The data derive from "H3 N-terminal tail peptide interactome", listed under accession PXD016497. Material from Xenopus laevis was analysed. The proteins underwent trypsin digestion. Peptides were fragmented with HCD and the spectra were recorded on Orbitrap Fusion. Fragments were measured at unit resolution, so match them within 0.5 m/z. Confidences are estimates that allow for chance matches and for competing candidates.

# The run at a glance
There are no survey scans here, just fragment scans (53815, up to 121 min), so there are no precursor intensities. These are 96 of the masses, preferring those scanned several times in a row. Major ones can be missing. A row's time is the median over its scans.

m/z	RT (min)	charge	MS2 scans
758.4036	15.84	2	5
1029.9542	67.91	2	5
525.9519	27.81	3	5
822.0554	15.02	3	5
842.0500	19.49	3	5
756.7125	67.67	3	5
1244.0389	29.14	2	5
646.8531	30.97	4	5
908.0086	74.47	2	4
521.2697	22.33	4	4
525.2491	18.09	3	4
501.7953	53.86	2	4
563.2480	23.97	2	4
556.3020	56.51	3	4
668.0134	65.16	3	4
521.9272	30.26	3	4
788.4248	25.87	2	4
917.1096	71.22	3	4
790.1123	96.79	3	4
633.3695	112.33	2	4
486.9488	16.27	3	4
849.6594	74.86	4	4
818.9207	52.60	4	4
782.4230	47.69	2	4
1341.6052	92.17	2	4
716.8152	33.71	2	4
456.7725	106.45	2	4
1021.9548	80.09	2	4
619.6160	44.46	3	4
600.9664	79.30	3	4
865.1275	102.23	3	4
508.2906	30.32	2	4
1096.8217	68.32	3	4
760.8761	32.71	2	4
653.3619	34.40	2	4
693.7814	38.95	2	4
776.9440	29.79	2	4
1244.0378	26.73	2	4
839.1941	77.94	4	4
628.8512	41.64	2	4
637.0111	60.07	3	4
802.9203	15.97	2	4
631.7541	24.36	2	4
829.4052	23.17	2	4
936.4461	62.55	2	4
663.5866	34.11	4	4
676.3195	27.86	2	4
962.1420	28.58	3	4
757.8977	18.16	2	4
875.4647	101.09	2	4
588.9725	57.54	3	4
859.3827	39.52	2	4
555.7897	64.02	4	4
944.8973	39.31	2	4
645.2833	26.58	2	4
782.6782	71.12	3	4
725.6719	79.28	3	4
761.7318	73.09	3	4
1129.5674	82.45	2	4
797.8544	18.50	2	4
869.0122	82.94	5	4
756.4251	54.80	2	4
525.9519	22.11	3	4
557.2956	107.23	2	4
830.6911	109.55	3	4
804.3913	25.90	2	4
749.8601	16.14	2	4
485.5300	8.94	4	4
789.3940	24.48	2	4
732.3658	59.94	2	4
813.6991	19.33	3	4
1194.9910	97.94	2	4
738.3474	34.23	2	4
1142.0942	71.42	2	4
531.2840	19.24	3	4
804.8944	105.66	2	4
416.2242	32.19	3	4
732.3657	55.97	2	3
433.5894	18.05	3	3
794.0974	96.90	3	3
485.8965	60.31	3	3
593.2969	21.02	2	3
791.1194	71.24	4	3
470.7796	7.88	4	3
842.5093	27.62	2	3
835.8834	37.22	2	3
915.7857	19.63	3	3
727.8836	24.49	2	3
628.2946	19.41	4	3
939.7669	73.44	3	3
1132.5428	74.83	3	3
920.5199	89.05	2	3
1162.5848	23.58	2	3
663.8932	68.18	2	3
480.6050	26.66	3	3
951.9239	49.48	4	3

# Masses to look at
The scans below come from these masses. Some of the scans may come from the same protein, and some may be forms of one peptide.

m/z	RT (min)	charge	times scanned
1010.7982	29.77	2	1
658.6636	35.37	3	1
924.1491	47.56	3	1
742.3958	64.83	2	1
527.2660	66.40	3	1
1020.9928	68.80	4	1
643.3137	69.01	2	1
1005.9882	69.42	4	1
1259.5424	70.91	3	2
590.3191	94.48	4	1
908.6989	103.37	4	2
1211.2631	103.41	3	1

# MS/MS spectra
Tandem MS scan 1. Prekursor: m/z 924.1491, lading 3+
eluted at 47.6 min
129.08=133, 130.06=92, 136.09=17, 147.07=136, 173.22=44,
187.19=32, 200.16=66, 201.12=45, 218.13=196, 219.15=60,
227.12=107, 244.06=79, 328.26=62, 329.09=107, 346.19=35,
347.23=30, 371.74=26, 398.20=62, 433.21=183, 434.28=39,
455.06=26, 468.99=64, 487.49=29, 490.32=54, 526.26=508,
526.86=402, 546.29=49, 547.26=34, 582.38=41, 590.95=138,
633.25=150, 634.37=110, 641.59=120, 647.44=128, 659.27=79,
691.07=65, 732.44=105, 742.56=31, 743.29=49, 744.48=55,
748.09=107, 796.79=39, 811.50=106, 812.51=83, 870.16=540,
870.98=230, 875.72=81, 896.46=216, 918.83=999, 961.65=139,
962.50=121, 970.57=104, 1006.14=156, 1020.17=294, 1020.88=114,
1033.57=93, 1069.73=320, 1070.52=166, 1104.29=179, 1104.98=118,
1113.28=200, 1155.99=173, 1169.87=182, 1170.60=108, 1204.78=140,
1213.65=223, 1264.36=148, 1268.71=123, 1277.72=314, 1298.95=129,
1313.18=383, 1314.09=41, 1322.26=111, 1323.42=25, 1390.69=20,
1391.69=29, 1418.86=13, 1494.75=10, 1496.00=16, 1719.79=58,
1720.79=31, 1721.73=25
Assignments: 147.07 y1; 218.13 y2; 346.19 y3; 433.21 y4; 546.29 y5; 633.25 y6; 732.44 y7; 1390.69 y13; 1719.79 y16; 1264.36 y23^2; 244.06 b2; 468.99 b8^2; 526.26 b9^2; 590.95 b10^2; 691.07 b12^2; 1494.75 b13; 748.09 b13^2; 870.16 b15^2; 970.57 b17^2; 647.44 b17^3; 1020.17 b18^2; 1069.73 b19^2; 1113.28 b20^2; 1169.87 b21^2; 875.72 b24^3; 129.08 y1-18; 200.16 y2-18; 328.26 y3-18; 329.09 y3-17; 743.29 y14-18^2; 227.12 b2-17; 1033.57 b9-18; 961.65 b17-18^2; 1104.29 b20-18^2; 434.28 y4 iso1
Best candidate: SRPNRLIVDESINEDNSVVSLSQAK, probability 99%
Source protein: a variant or close relative of Transitional endoplasmic reticulum ATPase (vcp, P23787)

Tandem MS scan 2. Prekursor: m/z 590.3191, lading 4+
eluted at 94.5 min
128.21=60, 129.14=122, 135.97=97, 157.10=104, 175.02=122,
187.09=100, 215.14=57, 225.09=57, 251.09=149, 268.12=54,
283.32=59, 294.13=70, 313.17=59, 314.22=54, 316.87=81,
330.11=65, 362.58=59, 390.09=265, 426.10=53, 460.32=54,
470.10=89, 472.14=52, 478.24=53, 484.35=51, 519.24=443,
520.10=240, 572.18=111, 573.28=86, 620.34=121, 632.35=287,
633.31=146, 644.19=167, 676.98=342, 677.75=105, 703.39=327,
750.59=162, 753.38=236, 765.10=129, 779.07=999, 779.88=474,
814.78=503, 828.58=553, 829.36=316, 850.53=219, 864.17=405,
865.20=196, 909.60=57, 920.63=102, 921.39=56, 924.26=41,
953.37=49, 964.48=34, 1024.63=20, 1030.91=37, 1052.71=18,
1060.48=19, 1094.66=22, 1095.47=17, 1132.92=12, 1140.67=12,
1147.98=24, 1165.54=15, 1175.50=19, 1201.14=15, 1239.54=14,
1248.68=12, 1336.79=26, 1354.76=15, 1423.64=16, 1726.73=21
Assignments: 175.02 y1; 390.09 y3; 519.24 y4; 632.35 y5; 316.87 y5^2; 703.39 y6; 215.14 b2; 330.11 b3; 1239.54 b10; 620.34 b10^2; 676.98 b11^2; 750.59 b12^2; 779.07 b13^2; 828.58 b14^2; 864.17 b15^2; 920.63 b16^2; 157.10 y1-18; 1094.66 b9-17; 187.09 a2; 633.31 y5 iso1; 1095.47 b9-17 iso1
Best candidate: VDDLRDRIQQLFGVALESQR, probability 99%
Source protein: E3 ubiquitin-protein ligase UHRF1 (uhrf1, B6CHA3)

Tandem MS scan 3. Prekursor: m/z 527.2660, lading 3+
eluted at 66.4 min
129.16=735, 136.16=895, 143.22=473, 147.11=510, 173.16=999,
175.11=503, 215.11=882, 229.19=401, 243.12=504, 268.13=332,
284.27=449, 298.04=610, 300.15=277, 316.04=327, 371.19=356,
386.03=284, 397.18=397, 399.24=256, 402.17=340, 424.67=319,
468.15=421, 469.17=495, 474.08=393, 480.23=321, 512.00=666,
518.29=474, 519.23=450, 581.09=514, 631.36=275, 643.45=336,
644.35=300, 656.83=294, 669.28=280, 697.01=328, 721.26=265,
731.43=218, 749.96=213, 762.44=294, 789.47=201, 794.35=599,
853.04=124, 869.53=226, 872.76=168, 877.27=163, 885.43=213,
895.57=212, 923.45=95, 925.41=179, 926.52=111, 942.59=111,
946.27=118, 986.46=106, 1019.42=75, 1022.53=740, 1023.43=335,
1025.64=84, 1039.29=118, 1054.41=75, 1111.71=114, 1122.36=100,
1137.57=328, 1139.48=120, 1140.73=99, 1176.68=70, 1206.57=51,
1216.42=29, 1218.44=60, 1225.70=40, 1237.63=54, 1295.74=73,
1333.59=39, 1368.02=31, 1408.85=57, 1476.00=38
Assignments: 147.11 y1; 371.19 y3; 518.29 y4; 631.36 y5; 794.35 y6; 925.41 y7; 1022.53 y8; 512.00 y8^2; 1137.57 y9; 669.28 y11^2; 243.12 b2; 129.16 y1-18; 215.11 a2; 316.04 a3 or y5^2; 136.16 immonium Y; 926.52 y7 iso1; 1023.43 y8 iso1
Best candidate: LETVDPMYIFHSK, probability 99%
Source protein: Ubiquitin conjugation factor E4 B (ube4b.L, A0A8J1L7Z2)

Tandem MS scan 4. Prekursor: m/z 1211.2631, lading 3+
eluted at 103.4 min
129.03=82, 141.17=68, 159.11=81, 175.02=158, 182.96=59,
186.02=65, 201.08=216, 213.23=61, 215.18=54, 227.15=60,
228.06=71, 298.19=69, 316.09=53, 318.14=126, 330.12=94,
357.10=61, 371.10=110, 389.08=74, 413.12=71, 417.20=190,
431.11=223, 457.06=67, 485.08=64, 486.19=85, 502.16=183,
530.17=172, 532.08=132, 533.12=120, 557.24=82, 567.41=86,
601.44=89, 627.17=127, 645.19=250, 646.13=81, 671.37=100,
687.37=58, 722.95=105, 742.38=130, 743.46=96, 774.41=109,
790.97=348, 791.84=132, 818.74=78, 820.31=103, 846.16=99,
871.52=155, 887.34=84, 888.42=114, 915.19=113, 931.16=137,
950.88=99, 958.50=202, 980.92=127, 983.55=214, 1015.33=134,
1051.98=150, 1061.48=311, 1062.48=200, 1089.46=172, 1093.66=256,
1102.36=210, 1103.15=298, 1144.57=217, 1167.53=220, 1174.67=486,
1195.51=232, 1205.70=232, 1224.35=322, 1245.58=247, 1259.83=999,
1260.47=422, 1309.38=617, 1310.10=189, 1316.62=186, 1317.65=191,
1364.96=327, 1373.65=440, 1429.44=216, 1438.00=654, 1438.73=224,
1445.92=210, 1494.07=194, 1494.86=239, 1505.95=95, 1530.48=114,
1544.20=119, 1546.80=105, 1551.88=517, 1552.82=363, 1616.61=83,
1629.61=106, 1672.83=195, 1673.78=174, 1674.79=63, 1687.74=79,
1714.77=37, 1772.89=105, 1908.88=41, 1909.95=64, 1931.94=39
Assignments: 175.02 y1; 671.37 y6; 742.38 y7; 871.52 y8; 958.50 y9; 1061.48 y10; 1174.67 y11; 1245.58 y12; 1316.62 y13; 1908.88 y19; 983.55 y20^2; 1051.98 y21^2; 1224.35 y24^2; 1259.83 y25^2; 1309.38 y26^2; 1373.65 y27^2; 1438.00 y28^2; 1494.07 y29^2; 1551.88 y30^2; 1144.57 y33^3; 201.08 b2; 316.09 b3; 431.11 b4; 530.17 b5; 645.19 b6; 887.34 b8; 1015.33 b9; 931.16 b17^2; 980.92 b18^2; 820.31 b24^3; 1445.92 b28^2; 182.96 b2-18; 298.19 b3-18; 413.12 b4-18; 627.17 b6-18; 502.16 a5; 1093.66 y22-18^2 or b21-17^2; 1102.36 y22^2 or b21^2; 1167.53 b11-18 or y23^2; 1672.83 y17 or b33^2; 646.13 b6 iso1; 1062.48 y10 iso1; 1317.65 y13 iso1
Best candidate: LSDDVDLEQVANETHGHVGADLAALCSEAALQAIR, probability 99%
Source protein: Transitional endoplasmic reticulum ATPase (vcp, P23787)

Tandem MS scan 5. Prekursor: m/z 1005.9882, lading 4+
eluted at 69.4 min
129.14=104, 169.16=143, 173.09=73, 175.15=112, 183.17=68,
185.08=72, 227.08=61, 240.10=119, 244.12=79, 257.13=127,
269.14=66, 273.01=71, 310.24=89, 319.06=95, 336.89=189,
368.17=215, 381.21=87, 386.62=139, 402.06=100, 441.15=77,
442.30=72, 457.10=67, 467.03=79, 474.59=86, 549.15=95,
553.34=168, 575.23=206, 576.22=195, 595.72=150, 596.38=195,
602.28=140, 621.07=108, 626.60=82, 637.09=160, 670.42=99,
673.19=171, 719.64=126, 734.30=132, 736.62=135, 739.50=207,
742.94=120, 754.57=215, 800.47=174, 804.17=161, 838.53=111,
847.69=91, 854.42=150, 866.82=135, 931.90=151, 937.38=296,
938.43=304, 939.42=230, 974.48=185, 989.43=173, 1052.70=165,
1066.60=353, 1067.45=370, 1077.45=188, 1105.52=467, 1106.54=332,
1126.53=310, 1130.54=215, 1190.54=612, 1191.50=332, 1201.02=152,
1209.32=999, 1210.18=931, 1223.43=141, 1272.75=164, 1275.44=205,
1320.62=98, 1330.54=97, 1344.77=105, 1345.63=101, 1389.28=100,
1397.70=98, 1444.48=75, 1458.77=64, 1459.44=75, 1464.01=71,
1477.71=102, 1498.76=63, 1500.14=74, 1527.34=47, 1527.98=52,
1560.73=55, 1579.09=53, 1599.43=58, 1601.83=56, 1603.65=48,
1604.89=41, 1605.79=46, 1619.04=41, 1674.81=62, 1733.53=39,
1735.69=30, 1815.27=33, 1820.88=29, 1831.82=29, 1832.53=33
Assignments: 175.15 y1; 457.10 y7^2; 1397.70 y11; 989.43 y16^2; 1066.60 y18^2; 1209.32 y21^2; 575.23 b5; 336.89 b6^2; 937.38 b9; 1105.52 b11; 553.34 b11^2; 1344.77 b14; 673.19 b14^2; 1603.65 b16; 1190.54 b34^3; 549.15 y4-17; 1601.83 b31-18^2; 129.14 a1; 1077.45 a11; 1106.54 b11 iso1; 1345.63 b14 iso1
Best candidate: RPSYAPPPAPAPAAQMPSTPGFVGYNPYSHLAYNNYR at M+1, probability 95%
Source protein: SWI/SNF-related matrix-associated actin-dependent regulator of chromatin subfamily E member 1 (smarce1.S, A0A8J0TYM2)

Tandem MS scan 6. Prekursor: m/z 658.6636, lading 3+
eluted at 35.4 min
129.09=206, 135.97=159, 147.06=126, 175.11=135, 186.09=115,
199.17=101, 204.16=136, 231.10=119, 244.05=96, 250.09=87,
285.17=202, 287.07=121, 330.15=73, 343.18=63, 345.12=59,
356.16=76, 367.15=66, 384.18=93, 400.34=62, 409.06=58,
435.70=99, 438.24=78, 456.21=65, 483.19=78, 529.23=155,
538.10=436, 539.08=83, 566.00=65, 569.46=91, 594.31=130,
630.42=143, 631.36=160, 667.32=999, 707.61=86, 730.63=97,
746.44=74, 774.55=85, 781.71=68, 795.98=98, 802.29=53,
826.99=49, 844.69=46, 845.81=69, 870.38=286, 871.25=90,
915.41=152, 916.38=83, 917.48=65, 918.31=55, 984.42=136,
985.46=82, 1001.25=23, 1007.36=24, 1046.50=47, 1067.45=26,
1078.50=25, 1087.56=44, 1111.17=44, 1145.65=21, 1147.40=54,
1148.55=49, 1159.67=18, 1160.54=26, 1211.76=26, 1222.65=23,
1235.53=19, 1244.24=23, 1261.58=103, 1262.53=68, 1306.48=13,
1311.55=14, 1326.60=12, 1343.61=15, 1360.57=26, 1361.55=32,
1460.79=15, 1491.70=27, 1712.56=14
Assignments: 175.11 y1; 529.23 y4; 870.38 y7; 435.70 y7^2; 984.42 y8; 1147.40 y9; 1261.58 y10; 631.36 y10^2; 1360.57 y11; 1491.70 y12; 746.44 y12^2; 795.98 y13^2; 285.17 b3; 384.18 b4; 483.19 b5; 287.07 y2-17; 367.15 b4-17; 1087.56 b10-17; 826.99 b15-18^2; 129.09 a2; 356.16 a4; 135.97 immonium Y; 871.25 y7 iso1; 985.46 y8 iso1; 1148.55 y9 iso1; 1262.53 y10 iso1
Best candidate: VGQVVMVNYNPDEPKER, probability 99%
Source protein: E3 ubiquitin-protein ligase UHRF1 (uhrf1, B6CHA3)

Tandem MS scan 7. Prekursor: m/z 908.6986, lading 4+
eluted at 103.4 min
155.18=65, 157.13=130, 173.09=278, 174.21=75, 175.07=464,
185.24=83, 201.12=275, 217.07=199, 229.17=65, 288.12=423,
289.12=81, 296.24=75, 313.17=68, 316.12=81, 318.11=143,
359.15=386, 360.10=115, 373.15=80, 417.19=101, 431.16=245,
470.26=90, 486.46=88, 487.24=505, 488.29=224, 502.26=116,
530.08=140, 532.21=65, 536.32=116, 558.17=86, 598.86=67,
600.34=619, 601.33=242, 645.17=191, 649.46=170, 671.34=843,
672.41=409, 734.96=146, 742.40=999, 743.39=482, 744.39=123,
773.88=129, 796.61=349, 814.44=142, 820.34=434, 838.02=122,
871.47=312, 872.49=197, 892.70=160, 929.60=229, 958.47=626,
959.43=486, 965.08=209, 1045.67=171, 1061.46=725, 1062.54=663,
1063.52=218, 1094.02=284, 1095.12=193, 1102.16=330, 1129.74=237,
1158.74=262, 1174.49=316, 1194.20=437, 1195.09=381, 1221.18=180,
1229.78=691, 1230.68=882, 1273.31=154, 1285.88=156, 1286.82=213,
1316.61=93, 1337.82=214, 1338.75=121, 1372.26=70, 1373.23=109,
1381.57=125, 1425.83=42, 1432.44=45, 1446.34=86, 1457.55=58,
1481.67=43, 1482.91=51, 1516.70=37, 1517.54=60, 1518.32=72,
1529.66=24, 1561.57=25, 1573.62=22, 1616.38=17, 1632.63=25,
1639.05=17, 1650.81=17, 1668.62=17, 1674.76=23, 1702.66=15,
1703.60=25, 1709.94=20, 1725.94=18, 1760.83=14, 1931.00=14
Same neutral mass as scan 4, at another charge and at about the same time. Shared peaks include that scan's y6, y7, y8, y9, y10, y11, y13 and y27^2.
Assignments: 175.07 y1; 288.12 y2; 359.15 y3; 487.24 y4; 600.34 y5; 671.34 y6; 742.40 y7; 871.47 y8; 958.47 y9; 1061.46 y10; 1174.49 y11; 1316.61 y13; 1373.23 y27^2; 201.12 b2; 316.12 b3; 431.16 b4; 530.08 b5; 645.17 b6; 1529.66 b14; 1102.16 b21^2; 1194.20 b23^2; 796.61 b23^3; 1229.78 b24^2; 820.34 b24^3; 1285.88 b25^2; 1337.82 b26^2; 1381.57 b27^2; 1481.67 b29^2; 1516.70 b30^2; 1573.62 b31^2; 157.13 y1-18; 470.26 y4-17; 1372.26 b27-18^2; 173.09 a2; 1158.74 b22^2 or y23-17^2; 360.10 y3 iso1; 488.29 y4 iso1; 601.33 y5 iso1; 672.41 y6 iso1; 743.39 y7 iso1; 872.49 y8 iso1; 959.43 y9 iso1
Best candidate: LSDDVDLEQVANETHGHVGADLAALCSEAALQAIR, probability 99%
Source protein: Transitional endoplasmic reticulum ATPase (vcp, P23787)

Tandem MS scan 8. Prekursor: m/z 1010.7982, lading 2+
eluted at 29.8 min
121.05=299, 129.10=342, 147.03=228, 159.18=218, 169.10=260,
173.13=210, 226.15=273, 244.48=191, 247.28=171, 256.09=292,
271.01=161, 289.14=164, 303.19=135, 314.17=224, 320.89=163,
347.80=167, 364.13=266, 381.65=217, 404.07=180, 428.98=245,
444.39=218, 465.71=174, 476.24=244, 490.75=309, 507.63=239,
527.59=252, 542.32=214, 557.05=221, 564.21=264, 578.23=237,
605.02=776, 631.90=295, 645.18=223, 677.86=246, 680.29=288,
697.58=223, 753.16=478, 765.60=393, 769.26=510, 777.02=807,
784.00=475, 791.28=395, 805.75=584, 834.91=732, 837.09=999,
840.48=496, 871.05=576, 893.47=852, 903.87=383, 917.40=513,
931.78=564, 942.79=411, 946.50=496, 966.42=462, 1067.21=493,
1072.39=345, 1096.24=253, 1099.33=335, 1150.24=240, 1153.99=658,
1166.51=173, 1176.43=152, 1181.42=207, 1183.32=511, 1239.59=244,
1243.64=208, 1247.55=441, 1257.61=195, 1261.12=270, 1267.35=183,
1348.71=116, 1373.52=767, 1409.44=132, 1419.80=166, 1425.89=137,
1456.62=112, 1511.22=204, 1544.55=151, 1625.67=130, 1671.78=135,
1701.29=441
Assignments: no ion series assigned
Best candidate: unidentified

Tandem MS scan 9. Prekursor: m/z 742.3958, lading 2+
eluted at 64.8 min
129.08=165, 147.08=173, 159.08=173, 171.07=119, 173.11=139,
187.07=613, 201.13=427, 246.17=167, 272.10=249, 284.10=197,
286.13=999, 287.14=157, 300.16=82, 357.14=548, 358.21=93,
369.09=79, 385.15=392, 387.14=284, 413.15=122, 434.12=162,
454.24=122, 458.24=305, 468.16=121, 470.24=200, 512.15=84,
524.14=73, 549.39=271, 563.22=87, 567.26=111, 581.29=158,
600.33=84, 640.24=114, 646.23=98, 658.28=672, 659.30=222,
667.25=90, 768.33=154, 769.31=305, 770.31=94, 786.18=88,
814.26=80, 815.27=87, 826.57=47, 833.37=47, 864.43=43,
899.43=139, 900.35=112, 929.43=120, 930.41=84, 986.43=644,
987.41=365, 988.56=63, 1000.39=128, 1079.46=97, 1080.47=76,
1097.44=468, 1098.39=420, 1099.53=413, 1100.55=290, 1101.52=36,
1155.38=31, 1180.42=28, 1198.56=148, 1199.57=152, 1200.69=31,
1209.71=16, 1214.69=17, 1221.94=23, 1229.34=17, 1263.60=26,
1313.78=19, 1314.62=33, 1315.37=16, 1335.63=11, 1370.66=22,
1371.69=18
Assignments: 147.08 y1; 246.17 y2; 458.24 y4; 658.28 y6; 899.43 y8; 986.43 y9; 1099.53 y10; 1198.56 y11; 1370.66 y13; 171.07 b2; 286.13 b3; 385.15 b4; 826.57 b8; 129.08 y1-18; 640.24 y6-18; 768.33 y7-18; 769.31 y7-17; 567.26 b6-18; 357.14 a4; 470.24 a5; 659.30 y6 iso1; 770.31 y7-17 iso1; 987.41 y9 iso1; 1100.55 y10 iso1; 1371.69 y13 iso1
Best candidate: LGDVISIQPCPDVK, probability 99%
Source protein: Transitional endoplasmic reticulum ATPase (vcp, P23787)

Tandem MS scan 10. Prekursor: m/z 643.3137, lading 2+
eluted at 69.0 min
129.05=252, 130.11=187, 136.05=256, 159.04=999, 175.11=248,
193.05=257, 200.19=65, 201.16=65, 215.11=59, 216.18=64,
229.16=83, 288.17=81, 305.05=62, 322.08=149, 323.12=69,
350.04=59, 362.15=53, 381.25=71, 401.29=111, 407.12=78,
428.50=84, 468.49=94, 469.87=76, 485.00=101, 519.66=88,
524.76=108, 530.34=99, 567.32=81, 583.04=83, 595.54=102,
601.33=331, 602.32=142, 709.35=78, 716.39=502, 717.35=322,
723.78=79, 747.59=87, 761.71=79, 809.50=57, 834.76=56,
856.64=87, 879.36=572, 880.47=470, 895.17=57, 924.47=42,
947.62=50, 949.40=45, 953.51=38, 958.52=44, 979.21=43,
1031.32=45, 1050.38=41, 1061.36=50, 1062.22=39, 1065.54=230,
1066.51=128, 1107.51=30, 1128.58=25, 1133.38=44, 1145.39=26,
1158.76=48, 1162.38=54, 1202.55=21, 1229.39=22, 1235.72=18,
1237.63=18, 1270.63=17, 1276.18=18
Assignments: 175.11 y1; 288.17 y2; 401.29 y3; 530.34 y4; 601.33 y5; 716.39 y6; 879.36 y7; 1065.54 y8; 407.12 b3; 193.05 a2; 136.05 immonium Y; 159.04 immonium W; 602.32 y5 iso1; 1066.51 y8 iso1
Best candidate: GYWYDAEILR, probability 99%
Source protein: E3 ubiquitin-protein ligase UHRF1 (uhrf1, B6CHA3)

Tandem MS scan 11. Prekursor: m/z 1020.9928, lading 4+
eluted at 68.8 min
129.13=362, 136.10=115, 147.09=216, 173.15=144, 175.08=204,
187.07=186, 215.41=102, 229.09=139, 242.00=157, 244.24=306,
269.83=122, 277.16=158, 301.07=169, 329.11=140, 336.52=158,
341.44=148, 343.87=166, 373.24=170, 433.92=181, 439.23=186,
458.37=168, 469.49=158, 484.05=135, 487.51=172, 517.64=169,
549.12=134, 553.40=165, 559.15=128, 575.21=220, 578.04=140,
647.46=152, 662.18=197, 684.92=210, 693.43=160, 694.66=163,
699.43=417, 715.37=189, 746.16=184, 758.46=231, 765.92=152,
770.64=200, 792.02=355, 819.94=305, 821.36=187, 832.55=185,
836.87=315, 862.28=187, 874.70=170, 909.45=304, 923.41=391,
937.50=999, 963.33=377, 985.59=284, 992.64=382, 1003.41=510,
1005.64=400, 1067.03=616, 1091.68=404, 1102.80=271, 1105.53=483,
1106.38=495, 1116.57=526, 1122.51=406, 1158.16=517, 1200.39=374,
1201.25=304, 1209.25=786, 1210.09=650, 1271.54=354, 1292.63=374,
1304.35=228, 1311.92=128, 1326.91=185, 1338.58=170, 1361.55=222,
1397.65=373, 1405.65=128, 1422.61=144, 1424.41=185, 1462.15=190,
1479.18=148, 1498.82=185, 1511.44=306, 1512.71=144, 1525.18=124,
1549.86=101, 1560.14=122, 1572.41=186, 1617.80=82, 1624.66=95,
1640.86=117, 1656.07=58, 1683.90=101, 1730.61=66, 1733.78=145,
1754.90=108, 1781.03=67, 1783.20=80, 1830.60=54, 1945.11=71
Assignments: 175.08 y1; 1397.65 y11; 699.43 y11^2; 1511.44 y12; 1830.60 y15; 1209.25 y21^2; 1338.58 y23^2; 992.64 y26^3; 1572.41 y28^2; 1656.07 y30^2; 575.21 b5; 433.92 b8^2; 937.50 b9; 469.49 b9^2; 1105.53 b11; 553.40 b11^2; 832.55 b16^2; 1640.86 b31^2; 549.12 y4-17; 1479.18 y26-18^2; 129.13 a1; 1116.57 b22-18^2 or y19^2; 136.10 immonium Y
Best candidate: RPSYAPPPAPAPTTQMPSTPGFVGYNPYSHLAYNNYR at M+1, probability 90%; RPSYAPPPAPAPTTQMPSTPGFVGYN[Deamidated]PYSHLAYNNYR, probability 5%
The extra dalton could be deamidation or an isotope peak.
Source protein: a variant or close relative of SWI/SNF-related matrix-associated actin-dependent regulator of chromatin subfamily E member 1 (smarce1.S, A0A8J0TYM2)

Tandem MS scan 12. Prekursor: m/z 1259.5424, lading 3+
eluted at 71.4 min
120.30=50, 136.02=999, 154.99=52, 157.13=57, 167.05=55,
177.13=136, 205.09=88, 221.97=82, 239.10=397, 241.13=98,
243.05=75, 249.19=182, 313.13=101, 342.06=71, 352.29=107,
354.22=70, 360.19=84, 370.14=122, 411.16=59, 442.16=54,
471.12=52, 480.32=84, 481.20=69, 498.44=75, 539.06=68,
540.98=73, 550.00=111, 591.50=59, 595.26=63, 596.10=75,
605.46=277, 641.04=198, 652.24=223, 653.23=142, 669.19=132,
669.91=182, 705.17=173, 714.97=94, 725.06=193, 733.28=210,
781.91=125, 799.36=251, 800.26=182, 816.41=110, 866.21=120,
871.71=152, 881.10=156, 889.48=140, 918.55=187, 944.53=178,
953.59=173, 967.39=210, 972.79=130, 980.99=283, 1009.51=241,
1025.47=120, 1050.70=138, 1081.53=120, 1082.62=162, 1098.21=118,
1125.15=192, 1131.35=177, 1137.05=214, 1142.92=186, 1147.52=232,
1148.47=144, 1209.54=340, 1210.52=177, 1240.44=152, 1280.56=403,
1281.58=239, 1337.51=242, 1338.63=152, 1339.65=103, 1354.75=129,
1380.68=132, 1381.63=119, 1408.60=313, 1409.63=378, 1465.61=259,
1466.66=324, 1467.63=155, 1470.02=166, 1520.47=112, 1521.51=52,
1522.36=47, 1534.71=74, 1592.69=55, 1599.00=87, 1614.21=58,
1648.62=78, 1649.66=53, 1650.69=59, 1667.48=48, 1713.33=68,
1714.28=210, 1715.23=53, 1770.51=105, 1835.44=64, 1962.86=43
Assignments: 239.10 y2; 205.09 b2; 652.24 b6; 799.36 b7; 967.39 b9; 1081.53 b11; 1209.54 b12; 605.46 b12^2; 641.04 b13^2; 1337.51 b14; 1408.60 b15; 1465.61 b16; 733.28 b16^2; 781.91 b17^2; 889.48 b19^2; 953.59 b21^2; 1962.86 b22; 1082.62 b25^2; 1713.33 b36^2; 1147.52 y23-18^2; 944.53 b21-18^2; 177.13 a2; 1534.71 a17; 1280.56 b13 or b29^2; 136.02 immonium Y; 1210.52 b12 iso1; 1338.63 b14 iso1
Best candidate: GFGSFRFPAGGQAGAGPSQGAGGGSDGSHFTEEEDDLYG, probability 99%
Source protein: a variant or close relative of Transitional endoplasmic reticulum ATPase (vcp, P23787)

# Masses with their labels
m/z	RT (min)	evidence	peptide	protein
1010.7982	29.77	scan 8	no label	-
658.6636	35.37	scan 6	VGQVVMVNYNPDEPKER	uhrf1
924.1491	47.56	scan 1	SRPNRLIVDESINEDNSVVSLSQAK	a variant or close relative of vcp
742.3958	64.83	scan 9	LGDVISIQPCPDVK	vcp
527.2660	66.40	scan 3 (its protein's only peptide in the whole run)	LETVDPMYIFHSK	ube4b.L (rests on one peptide)
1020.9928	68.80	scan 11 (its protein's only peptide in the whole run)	RPSYAPPPAPAPTTQMPSTPGFVGYNPYSHLAYNNYR at M+1	a variant or close relative of smarce1.S (rests on one peptide)
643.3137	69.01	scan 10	GYWYDAEILR	uhrf1
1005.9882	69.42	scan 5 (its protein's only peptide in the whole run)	RPSYAPPPAPAPAAQMPSTPGFVGYNPYSHLAYNNYR at M+1	smarce1.S (rests on one peptide)
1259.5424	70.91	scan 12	GFGSFRFPAGGQAGAGPSQGAGGGSDGSHFTEEEDDLYG	a variant or close relative of vcp
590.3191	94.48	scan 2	VDDLRDRIQQLFGVALESQR	uhrf1
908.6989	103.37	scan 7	LSDDVDLEQVANETHGHVGADLAALCSEAALQAIR	vcp
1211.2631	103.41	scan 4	LSDDVDLEQVANETHGHVGADLAALCSEAALQAIR	vcp

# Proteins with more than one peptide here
- Scans 1, 4, 7, 9 and 12: 4 peptides of Transitional endoplasmic reticulum ATPase (vcp, P23787) or of its close relatives.
- Scans 2, 6 and 10: 3 peptides of E3 ubiquitin-protein ligase UHRF1 (uhrf1, B6CHA3). These scans cover residues 25-44 and 215-241 of its 772 residues.
- Scans 5 and 11: 2 peptides of SWI/SNF-related matrix-associated actin-dependent regulator of chromatin subfamily E member 1 (smarce1.S, A0A8J0TYM2) or of its close relatives.